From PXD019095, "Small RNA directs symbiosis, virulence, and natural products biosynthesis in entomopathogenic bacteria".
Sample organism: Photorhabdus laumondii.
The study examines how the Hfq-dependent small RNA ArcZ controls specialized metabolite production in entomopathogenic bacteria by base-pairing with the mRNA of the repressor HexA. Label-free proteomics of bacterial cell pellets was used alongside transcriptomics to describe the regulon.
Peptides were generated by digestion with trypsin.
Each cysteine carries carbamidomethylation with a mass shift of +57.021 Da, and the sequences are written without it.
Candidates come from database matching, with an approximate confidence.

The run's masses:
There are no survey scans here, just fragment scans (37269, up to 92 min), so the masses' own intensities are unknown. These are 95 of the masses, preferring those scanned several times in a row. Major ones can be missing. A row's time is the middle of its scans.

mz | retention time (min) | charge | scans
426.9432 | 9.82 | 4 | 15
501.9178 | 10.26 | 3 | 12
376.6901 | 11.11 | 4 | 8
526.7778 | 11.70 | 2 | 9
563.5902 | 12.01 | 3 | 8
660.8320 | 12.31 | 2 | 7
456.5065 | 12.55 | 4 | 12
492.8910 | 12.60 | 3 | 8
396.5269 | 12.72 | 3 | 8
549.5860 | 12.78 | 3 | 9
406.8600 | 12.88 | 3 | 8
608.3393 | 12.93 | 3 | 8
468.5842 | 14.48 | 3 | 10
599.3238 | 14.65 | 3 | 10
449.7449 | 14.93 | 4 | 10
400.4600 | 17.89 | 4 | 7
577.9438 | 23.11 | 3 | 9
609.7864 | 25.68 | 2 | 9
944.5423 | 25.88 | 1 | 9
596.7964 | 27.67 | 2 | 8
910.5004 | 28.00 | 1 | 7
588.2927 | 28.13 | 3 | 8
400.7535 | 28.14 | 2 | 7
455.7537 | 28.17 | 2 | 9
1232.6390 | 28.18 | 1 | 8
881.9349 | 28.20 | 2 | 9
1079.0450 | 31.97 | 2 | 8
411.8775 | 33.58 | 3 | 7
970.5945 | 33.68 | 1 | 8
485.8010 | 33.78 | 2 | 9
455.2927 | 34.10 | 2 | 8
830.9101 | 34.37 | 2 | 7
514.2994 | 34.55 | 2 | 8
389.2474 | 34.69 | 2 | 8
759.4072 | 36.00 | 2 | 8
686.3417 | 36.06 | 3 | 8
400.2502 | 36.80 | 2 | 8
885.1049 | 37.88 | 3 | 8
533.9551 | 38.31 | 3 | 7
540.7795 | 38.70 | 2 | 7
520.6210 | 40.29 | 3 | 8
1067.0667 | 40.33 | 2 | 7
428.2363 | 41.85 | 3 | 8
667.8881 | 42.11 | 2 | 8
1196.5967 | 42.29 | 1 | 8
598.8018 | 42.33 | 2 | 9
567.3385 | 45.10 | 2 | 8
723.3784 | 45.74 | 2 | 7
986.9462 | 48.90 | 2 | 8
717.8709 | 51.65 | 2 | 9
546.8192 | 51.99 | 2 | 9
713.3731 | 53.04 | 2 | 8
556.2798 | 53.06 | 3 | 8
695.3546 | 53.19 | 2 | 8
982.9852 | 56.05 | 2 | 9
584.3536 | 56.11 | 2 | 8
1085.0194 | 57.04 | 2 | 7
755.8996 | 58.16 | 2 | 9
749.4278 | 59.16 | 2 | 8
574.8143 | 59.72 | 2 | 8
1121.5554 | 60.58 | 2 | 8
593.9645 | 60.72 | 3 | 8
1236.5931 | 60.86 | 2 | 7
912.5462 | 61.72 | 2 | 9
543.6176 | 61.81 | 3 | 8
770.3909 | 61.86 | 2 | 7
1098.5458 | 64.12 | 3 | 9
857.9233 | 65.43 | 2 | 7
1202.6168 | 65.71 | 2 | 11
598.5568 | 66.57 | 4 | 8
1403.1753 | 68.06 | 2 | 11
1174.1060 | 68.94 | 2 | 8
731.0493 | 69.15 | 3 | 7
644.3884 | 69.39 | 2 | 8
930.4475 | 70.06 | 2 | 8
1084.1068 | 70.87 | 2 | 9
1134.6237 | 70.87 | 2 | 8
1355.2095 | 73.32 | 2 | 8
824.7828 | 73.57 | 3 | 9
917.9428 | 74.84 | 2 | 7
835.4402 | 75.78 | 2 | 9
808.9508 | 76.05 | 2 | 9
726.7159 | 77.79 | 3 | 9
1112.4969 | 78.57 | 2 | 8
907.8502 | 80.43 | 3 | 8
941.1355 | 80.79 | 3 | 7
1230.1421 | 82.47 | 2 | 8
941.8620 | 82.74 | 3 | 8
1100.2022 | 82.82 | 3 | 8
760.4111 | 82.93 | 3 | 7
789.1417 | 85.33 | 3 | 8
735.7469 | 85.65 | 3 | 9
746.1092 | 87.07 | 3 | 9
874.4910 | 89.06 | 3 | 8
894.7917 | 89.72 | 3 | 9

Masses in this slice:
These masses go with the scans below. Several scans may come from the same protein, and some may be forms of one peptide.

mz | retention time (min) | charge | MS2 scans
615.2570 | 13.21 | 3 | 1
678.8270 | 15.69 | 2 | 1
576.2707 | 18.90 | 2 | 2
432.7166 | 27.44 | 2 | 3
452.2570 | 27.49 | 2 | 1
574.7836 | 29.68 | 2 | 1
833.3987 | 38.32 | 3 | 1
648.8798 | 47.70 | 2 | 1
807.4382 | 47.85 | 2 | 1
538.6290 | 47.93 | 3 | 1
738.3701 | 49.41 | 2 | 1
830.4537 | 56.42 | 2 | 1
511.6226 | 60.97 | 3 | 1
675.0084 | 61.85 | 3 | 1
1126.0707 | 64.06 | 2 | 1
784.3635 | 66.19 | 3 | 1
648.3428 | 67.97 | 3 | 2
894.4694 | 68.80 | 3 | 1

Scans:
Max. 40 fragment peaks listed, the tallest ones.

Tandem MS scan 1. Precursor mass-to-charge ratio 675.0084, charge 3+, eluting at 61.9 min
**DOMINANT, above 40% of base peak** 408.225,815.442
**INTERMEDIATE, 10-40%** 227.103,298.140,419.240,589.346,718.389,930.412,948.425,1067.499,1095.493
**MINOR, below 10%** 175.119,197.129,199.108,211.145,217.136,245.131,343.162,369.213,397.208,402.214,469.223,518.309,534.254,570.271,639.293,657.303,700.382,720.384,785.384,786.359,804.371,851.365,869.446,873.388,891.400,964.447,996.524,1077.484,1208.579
Ranking: {"MLSHTSFSGFIPEAVPFR": "firm"}
Ion assignments:
  175.119 y1
  197.129 internal VP
  199.108 internal PE-CO
  211.145 internal IP
  217.136 a2
  227.103 internal PE
  245.131 b2
  298.140 internal PEA
  397.208 internal PEAV
  402.214 y3-NH3
  408.225 y7 2+
  419.240 y3
  469.223 b4
  518.309 y4
  570.271 b5
  589.346 y5
  639.293 b6-H2O
  657.303 b6
  700.382 y6-H2O
  718.389 y6
  786.359 b7-H2O
  804.371 b7
  815.442 y7
  873.388 b8-H2O
  891.400 b8
  930.412 b9-H2O
  948.425 b9
  1067.499 a10
  1077.484 b10-H2O
  1095.493 b10
  1208.579 b11

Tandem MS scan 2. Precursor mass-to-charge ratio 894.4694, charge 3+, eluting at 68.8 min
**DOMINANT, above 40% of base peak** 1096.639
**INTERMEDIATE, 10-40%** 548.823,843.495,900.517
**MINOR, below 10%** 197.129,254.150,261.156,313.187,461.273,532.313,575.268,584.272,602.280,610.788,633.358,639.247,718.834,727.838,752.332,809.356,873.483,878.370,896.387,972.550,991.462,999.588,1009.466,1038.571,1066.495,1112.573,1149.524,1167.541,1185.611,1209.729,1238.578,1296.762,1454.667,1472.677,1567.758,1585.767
Ranking: {"SDHNGQLGSLGTAFSLPVGPLTASIGGK": "firm"}
Ion assignments:
  197.129 internal PV
  254.150 internal PVG
  261.156 y3
  461.273 y5
  532.313 y6
  548.823 y12 2+
  575.268 b12-H2O 2+
  584.272 b12 2+
  610.788 b13-H2O 2+
  633.358 y7
  639.247 b6
  727.838 b15-H2O 2+
  752.332 b7
  809.356 b8
  843.495 y9
  878.370 b9-H2O
  896.387 b9
  900.517 y10
  991.462 b10-H2O
  999.588 y11
  1009.466 b10
  1066.495 b11
  1096.639 y12
  1149.524 b12-H2O
  1167.541 b12
  1209.729 y13
  1238.578 b13
  1296.762 y14
  1454.667 b15-H2O
  1472.677 b15
  1567.758 b16-H2O
  1585.767 b16

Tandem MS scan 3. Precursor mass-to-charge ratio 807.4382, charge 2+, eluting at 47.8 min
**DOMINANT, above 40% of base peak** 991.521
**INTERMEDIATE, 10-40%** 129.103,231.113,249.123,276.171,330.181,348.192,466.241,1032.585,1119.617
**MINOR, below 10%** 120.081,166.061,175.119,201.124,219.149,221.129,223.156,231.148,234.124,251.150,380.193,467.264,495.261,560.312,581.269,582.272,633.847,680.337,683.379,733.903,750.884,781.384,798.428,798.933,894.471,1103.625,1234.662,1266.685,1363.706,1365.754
Ranking: {"FTVFKPLTVDAGYR": "firm"}
Ion assignments:
  120.081 imm(F)
  175.119 y1
  201.124 internal TV
  221.129 a2
  231.113 b2-H2O
  249.123 b2
  276.171 internal FK
  330.181 b3-H2O
  348.192 b3
  466.241 y4
  467.264 a4
  495.261 b4
  560.312 y10 2+
  581.269 y5
  633.847 y11 2+
  680.337 y6
  683.379 y12 2+
  733.903 y13 2+
  781.384 y7
  798.428 parent-H2O 2+
  798.933 parent-NH3 2+
  894.471 y8
  991.521 y9
  1119.617 y10
  1266.685 y11
  1365.754 y12
Further peaks fit a co-eluting peptide: LHEMAPSSLNFIVR/2 at m/z 807.43, with b2 251.150, b3 380.193, b5 582.272, y9 1032.585, y10 1103.625, y11 1234.662, y12 1363.706

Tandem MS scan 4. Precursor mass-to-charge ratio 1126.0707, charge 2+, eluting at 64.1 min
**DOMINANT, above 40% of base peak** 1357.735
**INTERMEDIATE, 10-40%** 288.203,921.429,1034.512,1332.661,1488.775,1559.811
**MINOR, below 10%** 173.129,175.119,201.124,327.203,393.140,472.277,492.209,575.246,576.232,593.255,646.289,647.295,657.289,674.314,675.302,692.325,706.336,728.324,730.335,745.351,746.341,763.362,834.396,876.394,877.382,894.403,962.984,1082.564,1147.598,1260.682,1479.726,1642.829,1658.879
Ranking: {"TVYDNVAMPLIISGASSEDIR": "firm"}
Ion assignments:
  173.129 a2
  175.119 y1
  201.124 b2
  288.203 y2
  393.140 internal YDN
  492.209 internal VYDN
  575.246 b5-H2O
  576.232 b5-NH3
  593.255 b5
  674.314 b6-H2O
  675.302 b6-NH3
  692.325 b6
  706.336 y6
  745.351 b7-H2O
  746.341 b7-NH3
  763.362 b7
  834.396 y8
  876.394 b8-H2O
  877.382 b8-NH3
  894.403 b8
  921.429 y9
  1034.512 y10
  1147.598 y11
  1260.682 y12
  1357.735 y13
  1488.775 y14
  1559.811 y15
  1658.879 y16

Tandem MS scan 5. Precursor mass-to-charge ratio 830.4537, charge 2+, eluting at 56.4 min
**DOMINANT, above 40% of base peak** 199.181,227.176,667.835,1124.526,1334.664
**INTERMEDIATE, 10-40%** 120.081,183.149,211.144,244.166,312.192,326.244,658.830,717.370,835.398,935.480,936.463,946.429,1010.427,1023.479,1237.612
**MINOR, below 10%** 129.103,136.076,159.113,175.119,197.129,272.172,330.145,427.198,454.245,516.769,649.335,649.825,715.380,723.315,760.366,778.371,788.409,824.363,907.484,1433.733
Ranking: {"LIVPLTSTGEMELTR": "firm"}
Ion assignments:
  175.119 y1
  183.149 internal PL-CO
  197.129 internal VP
  199.181 a2
  211.144 internal PL
  227.176 b2
  312.192 internal PLT
  326.244 b3
  649.335 y5
  658.830 y12-H2O 2+
  667.835 y12 2+
  717.370 y13 2+
  760.366 y6-H2O
  778.371 y6
  835.398 y7
  1023.479 y9
  1124.526 y10
  1237.612 y11
  1334.664 y12
  1433.733 y13
Further peaks fit a co-eluting peptide: FLLHYNFPPYSVGETGM[+15.9949]MGSPK/3 at m/z 830.06, with y2 244.166, y7 723.315, b6 788.409, y8 824.363, b7 935.480, y10 1010.427

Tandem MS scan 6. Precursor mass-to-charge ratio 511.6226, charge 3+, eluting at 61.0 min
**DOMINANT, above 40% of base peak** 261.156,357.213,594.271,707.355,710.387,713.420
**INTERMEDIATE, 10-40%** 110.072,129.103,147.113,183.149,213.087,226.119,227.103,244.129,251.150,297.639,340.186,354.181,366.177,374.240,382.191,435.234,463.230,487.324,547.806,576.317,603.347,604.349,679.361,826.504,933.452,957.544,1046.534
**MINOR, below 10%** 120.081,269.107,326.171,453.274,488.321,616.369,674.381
Ranking: {"LPDIHMLPELLNK": "firm"}
Ion assignments:
  110.072 imm(H)
  129.103 y1-H2O
  147.113 y1
  183.149 a2
  213.087 internal PD
  227.103 internal PE
  244.129 y2-NH3
  251.150 internal IH
  261.156 y2
  269.107 internal HM
  326.171 b3
  340.186 internal LPE
  354.181 b6 2+
  357.213 y6 2+
  366.177 internal DIH
  374.240 y3
  382.191 internal IHM
  453.274 internal LPEL
  463.230 internal PDIH
  487.324 y4
  488.321 y4 isotope
  547.806 y9 2+
  576.317 b5
  594.271 internal PDIHM
  604.349 y10 2+
  616.369 y5
  679.361 a6
  707.355 b6
  710.387 y12 2+
  713.420 y6
  826.504 y7
  957.544 y8
  1046.534 b9

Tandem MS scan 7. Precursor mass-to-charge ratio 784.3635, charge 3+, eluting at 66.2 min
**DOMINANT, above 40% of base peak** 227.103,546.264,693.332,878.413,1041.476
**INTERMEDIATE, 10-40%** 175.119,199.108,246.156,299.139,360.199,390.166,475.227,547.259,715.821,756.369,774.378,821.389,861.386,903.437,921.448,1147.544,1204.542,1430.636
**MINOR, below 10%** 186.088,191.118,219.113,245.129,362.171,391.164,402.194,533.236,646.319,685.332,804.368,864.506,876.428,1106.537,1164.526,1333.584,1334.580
Ranking: not identified

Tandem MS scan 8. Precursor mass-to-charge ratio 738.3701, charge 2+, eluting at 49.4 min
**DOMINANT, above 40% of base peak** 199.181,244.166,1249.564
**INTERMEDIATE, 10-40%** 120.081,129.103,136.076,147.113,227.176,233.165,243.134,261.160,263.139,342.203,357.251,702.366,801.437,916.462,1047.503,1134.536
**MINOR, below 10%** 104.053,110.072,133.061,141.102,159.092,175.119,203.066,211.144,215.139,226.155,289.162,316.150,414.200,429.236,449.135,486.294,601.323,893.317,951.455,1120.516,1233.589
Ranking: {"LLDSMDVTDELPK": "firm"}
Ion assignments:
  104.053 imm(M)
  129.103 y1-H2O
  147.113 y1
  199.181 a2
  203.066 internal DS
  211.144 internal LP
  215.139 internal EL-CO
  226.155 y2-H2O
  227.176 b2
  243.134 internal EL
  244.166 y2
  316.150 internal LDS
  342.203 b3
  357.251 y3
  429.236 b4
  449.135 internal DSMD
  486.294 y4
  601.323 y5
  702.366 y6
  801.437 y7
  916.462 y8
  1047.503 y9
  1134.536 y10
  1249.564 y11

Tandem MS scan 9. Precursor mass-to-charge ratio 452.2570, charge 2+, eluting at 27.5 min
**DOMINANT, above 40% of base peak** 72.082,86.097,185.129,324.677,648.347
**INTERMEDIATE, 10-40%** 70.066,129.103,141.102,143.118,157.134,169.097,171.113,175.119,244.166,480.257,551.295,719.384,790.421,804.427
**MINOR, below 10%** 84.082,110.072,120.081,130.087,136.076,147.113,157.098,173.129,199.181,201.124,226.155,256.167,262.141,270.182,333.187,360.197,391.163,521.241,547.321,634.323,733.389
Ranking: {"LAAPAFSAR": "firm"}
Ion assignments:
  70.066 imm(P)
  86.097 imm(L/I)
  120.081 imm(F)
  141.102 internal AP-CO
  157.134 a2
  169.097 internal AP
  175.119 y1
  185.129 b2
  256.167 b3
  324.677 y6 2+
  333.187 y3
  360.197 y7 2+
  480.257 y4
  551.295 y5
  648.347 y6
  719.384 y7
  790.421 y8
Further peaks fit a co-eluting peptide: VGLIMQDK/2 at m/z 452.25, with y1 147.113, b2 157.098, y2 262.141, b3 270.182, y4 521.241, y5 634.323, y7 804.427

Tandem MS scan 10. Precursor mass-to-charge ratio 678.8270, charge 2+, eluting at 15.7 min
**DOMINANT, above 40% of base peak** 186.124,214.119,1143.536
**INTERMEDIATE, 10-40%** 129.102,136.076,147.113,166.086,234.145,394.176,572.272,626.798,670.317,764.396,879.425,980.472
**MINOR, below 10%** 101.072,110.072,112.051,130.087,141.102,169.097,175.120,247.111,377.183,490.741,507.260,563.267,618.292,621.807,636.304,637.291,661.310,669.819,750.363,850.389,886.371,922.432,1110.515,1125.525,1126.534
Ranking: {"NVYTDKEICSK": "firm"}
Ion assignments:
  129.102 y1-H2O
  130.087 y1-NH3
  136.076 imm(Y)
  147.113 y1
  186.124 a2
  214.119 b2
  234.145 y2
  377.183 b3
  394.176 y3
  490.741 y8 2+
  507.260 y4
  563.267 y9-H2O 2+
  572.272 y9 2+
  618.292 y5-H2O
  621.807 y10 2+
  636.304 y5
  669.819 parent-H2O 2+
  670.317 parent-NH3 2+
  764.396 y6
  850.389 b7
  879.425 y7
  980.472 y8
  1125.525 y9-H2O
  1126.534 y9-H2O isotope
  1143.536 y9

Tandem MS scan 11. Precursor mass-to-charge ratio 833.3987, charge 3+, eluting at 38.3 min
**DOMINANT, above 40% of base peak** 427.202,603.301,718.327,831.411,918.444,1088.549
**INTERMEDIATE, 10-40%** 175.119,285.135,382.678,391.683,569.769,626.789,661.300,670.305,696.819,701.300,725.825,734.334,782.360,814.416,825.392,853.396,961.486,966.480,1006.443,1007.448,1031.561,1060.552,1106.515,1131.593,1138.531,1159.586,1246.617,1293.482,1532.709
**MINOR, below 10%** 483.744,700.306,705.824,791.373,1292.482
Ranking: {"HFTHTSAAIGDNSAGLSLN[+0.9840]GNWAR": "firm"}
Ion assignments:
  175.119 y1
  285.135 b2
  382.678 b7-H2O 2+
  391.683 b7 2+
  427.202 b8 2+
  483.744 b9 2+
  569.769 b11 2+
  603.301 y5
  626.789 b12 2+
  661.300 b13-H2O 2+
  670.305 b13 2+
  696.819 b14-H2O 2+
  701.300 y6-NH3
  705.824 b14 2+
  718.327 y6
  725.825 b15-NH3 2+
  734.334 b15 2+
  782.360 b7
  825.392 b17-H2O 2+
  831.411 y7
  853.396 b8
  918.444 y8
  966.480 b9
  1088.549 y10
  1138.531 b11
  1159.586 y11
  1246.617 y12
  1532.709 y15

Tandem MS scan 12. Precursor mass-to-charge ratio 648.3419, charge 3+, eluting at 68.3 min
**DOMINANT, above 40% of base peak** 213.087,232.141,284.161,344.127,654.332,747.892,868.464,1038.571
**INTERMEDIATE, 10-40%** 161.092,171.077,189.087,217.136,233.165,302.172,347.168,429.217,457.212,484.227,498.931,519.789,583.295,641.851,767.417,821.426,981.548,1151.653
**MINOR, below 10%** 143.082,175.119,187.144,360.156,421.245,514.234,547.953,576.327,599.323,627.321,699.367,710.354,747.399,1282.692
Ranking: no confident match

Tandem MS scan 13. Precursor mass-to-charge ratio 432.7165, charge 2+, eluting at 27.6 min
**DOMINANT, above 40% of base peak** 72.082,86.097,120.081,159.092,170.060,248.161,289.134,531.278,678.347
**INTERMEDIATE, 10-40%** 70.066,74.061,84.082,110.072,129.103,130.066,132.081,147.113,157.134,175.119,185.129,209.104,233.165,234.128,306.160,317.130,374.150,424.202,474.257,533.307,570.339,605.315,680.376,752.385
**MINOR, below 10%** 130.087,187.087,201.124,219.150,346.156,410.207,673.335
Ranking: {"WFGPETK": "firm"}
Ion assignments:
  70.066 imm(P)
  74.061 imm(T)
  84.082 imm(K-NH3)
  120.081 imm(F)
  129.103 y1-H2O
  130.087 y1-NH3
  147.113 y1
  159.092 imm(W)
  248.161 y2
  306.160 a2
  424.202 parent-NH3 2+
  474.257 y4
  531.278 y5
  678.347 y6

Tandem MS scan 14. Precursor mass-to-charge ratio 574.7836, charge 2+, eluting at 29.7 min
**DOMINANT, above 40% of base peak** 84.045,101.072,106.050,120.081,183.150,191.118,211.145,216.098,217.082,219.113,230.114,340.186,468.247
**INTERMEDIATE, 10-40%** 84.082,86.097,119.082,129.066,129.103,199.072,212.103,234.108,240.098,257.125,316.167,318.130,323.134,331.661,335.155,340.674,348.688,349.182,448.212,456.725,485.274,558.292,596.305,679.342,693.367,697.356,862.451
Ranking: {"FAPLEQQTQS": "firm"}
Ion assignments:
  84.045 imm(E-H2O)
  86.097 imm(L/I)
  101.072 imm(Q)
  106.050 y1
  120.081 imm(F)
  191.118 a2
  216.098 y2-H2O
  217.082 y2-NH3
  219.113 b2
  234.108 y2
  316.167 b3
  318.130 y3-NH3
  335.155 y3
  340.186 internal PLE
  468.247 internal PLEQ
  558.292 b5
  596.305 internal PLEQQ
  697.356 internal PLEQQT

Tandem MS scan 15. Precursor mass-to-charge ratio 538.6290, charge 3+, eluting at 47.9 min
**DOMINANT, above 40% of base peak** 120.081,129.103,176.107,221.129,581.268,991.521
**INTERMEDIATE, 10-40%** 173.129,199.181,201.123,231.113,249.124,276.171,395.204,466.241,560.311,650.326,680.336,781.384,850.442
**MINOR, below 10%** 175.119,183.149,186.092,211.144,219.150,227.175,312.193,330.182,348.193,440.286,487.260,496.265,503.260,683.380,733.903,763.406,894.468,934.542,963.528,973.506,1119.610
Same neutral mass as scan 3, at another charge and at about the same time. Shared peaks include that scan's y6, y7, y8, y9, y10, y10 2+, y12 2+ and y13 2+.
Ranking: {"FTVFKPLTVDAGYR": "firm"}
Ion assignments:
  120.081 imm(F)
  173.129 internal TV-CO
  175.119 y1
  183.149 internal PL-CO
  201.123 internal TV
  211.144 internal PL
  221.129 a2
  231.113 b2-H2O
  249.124 b2
  276.171 internal FK
  312.193 internal PLT
  330.182 b3-H2O
  348.193 b3
  395.204 y3
  440.286 internal KPLT
  466.241 y4
  487.260 y9-H2O 2+
  496.265 y9 2+
  560.311 y10 2+
  581.268 y5
  680.336 y6
  683.380 y12 2+
  733.903 y13 2+
  781.384 y7
  894.468 y8
  934.542 b8
  973.506 y9-H2O
  991.521 y9
  1119.610 y10
Further peaks fit a co-eluting peptide: ILSLFEQAR/2 at m/z 538.81, with b2 227.175, y4 503.260, y5 650.326, y6 763.406, y7 850.442, y8 963.528

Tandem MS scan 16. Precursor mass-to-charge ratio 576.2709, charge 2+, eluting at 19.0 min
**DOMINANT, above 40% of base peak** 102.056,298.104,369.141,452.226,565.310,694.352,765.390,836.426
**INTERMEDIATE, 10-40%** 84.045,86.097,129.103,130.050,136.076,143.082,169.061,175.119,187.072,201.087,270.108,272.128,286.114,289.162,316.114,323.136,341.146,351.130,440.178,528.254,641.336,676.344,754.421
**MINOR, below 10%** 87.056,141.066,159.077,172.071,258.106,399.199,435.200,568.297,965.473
Ranking: {"EGEAAEIYNR": "firm"}
Ion assignments:
  84.045 imm(E-H2O)
  86.097 imm(L/I)
  87.056 imm(N)
  102.056 a1
  136.076 imm(Y)
  143.082 internal AA
  159.077 a2
  169.061 b2-H2O
  175.119 y1
  187.072 b2
  201.087 internal EA
  258.106 internal GEA
  272.128 internal EAA
  289.162 y2
  298.104 b3-H2O
  316.114 b3
  369.141 b4-H2O
  435.200 y3-NH3
  440.178 b5-H2O
  452.226 y3
  565.310 y4
  676.344 y5-H2O
  694.352 y5
  765.390 y6
  836.426 y7
  965.473 y8

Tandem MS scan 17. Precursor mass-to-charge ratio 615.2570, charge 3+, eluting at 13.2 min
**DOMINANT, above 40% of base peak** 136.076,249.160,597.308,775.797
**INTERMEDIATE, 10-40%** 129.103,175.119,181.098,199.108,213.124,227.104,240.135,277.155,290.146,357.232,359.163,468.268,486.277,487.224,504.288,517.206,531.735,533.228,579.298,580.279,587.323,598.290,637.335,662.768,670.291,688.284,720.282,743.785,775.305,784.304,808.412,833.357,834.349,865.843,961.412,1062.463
Ranking: {"IYQDM[+15.9949]DTQYHNEDR": "firm"}
Ion assignments:
  136.076 imm(Y)
  175.119 y1
  249.160 a2
  277.155 b2
  290.146 y2
  531.735 y8 2+
  533.228 y4
  662.768 y10 2+
  670.291 y5
  688.284 y11-CH4SO 2+
  720.282 y11 2+
  775.305 y12-H2O 2+
  775.797 y12-NH3 2+
  784.304 y12 2+
  833.357 y6
  834.349 y6 isotope
  865.843 y13 2+
  961.412 y7
  1062.463 y8

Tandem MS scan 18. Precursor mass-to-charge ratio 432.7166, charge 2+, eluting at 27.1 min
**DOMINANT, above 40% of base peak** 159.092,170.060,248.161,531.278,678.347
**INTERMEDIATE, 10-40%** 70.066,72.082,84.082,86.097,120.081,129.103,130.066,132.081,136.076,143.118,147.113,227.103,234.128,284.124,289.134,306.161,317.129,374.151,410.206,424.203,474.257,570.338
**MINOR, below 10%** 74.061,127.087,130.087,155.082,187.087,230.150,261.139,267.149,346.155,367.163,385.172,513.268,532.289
The same precursor as scan 13. Recurring here: scan 13's y1, y2, y4, y5 and y6.
Ranking: {"WFGPETK": "firm"}
Ion assignments:
  70.066 imm(P)
  74.061 imm(T)
  84.082 imm(K-NH3)
  120.081 imm(F)
  127.087 internal GP-CO
  129.103 y1-H2O
  130.087 y1-NH3
  147.113 y1
  155.082 internal GP
  159.092 imm(W)
  227.103 internal PE
  230.150 y2-H2O
  248.161 y2
  284.124 internal GPE
  306.161 a2
  385.172 internal GPET
  424.203 parent-NH3 2+
  474.257 y4
  513.268 y5-H2O
  531.278 y5
  532.289 y5 isotope
  678.347 y6

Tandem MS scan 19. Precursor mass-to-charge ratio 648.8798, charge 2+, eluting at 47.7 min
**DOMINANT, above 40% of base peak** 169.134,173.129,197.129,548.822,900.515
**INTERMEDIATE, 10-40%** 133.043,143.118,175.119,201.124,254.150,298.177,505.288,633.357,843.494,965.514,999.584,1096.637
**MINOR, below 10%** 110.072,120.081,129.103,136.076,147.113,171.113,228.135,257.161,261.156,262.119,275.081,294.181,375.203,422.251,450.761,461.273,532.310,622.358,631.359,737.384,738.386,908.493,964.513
Against scan 2, the neutral mass is about 1384.64 Da lighter. Shared peaks include scan 2's y5, y6, y7, y9, y10, y11, y12 and y12 2+. Shifted by that mass: scan 2's b16 to 201.124 (b2 here).
Ranking: {"SLPVGPLTASIGGK": "firm"}
Ion assignments:
  129.103 y1-H2O
  143.118 internal IG-CO
  147.113 y1
  169.134 internal PV-CO
  171.113 internal IG
  173.129 a2
  197.129 internal PV
  201.124 b2
  228.135 internal IGG
  254.150 internal PVG
  261.156 y3
  298.177 b3
  422.251 y9 2+
  450.761 y10 2+
  461.273 y5
  532.310 y6
  548.822 y12 2+
  633.357 y7
  843.494 y9
  900.515 y10
  999.584 y11
  1096.637 y12

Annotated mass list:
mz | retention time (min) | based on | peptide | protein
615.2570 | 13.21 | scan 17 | IYQDM[+15.9949]DTQYHNEDR | Glycosyltransferase (A0A6L9JTH0)
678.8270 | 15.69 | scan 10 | NVYTDKEICSK | Glycosyltransferase (A0A6L9JTH0)
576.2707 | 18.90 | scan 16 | EGEAAEIYNR | Transporter substrate-binding domain-containing protein (A0A6L9JT05)
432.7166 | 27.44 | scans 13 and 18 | WFGPETK | Transporter substrate-binding domain-containing protein (A0A6L9JT05)
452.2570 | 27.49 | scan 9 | LAAPAFSAR | uxaC
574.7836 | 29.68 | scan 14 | FAPLEQQTQS | Transporter substrate-binding domain-containing protein (A0A6L9JT05)
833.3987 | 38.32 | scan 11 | HFTHTSAAIGDNSAGLSLN[+0.9840]GNWAR | Porin (A0A6L9JKZ2)
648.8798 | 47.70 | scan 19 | SLPVGPLTASIGGK | Porin (A0A6L9JKZ2)
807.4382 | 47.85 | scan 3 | FTVFKPLTVDAGYR | Porin (A0A6L9JKZ2)
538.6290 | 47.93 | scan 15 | FTVFKPLTVDAGYR | Porin (A0A6L9JKZ2)
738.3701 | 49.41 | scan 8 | LLDSMDVTDELPK | uxaC
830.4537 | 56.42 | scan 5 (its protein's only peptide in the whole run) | LIVPLTSTGEMELTR | Toxin CcdB (A0A6L9JKV6) (rests on one peptide)
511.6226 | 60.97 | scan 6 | LPDIHMLPELLNK | csdA
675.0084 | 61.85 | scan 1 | MLSHTSFSGFIPEAVPFR | csdA
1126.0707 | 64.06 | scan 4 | TVYDNVAMPLIISGASSEDIR | ftsE
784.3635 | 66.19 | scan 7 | unlabelled | -
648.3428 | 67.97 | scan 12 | unlabelled | -
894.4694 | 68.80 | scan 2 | SDHNGQLGSLGTAFSLPVGPLTASIGGK | Porin (A0A6L9JKZ2)

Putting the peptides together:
- Scans 1 and 6: 2 peptides of cysteine desulfurase (csdA, A0A6L9JPI6). These scans cover residues 162-174 and 266-283 of its 417 residues.
- Scans 2, 3, 11, 15 and 19: 4 peptides of Porin (GPY51_13845, A0A6L9JKZ2). These scans cover residues 31-82 and 140-153 of its 180 residues.
- Scans 8 and 9: 2 peptides of Uronate isomerase (uxaC, Q7N9X5). These scans cover residues 136-144 and 335-347 of its 474 residues.
- Scans 10 and 17: 2 peptides of Glycosyltransferase (GPY51_13595, A0A6L9JTH0). These scans cover residues 123-133 and 229-242 of its 325 residues.
- Scans 13, 14, 16 and 18: 3 peptides of Transporter substrate-binding domain-containing protein (GPY51_18500, A0A6L9JT05). These scans cover residues 243-259 and 269-278 of its 278 residues.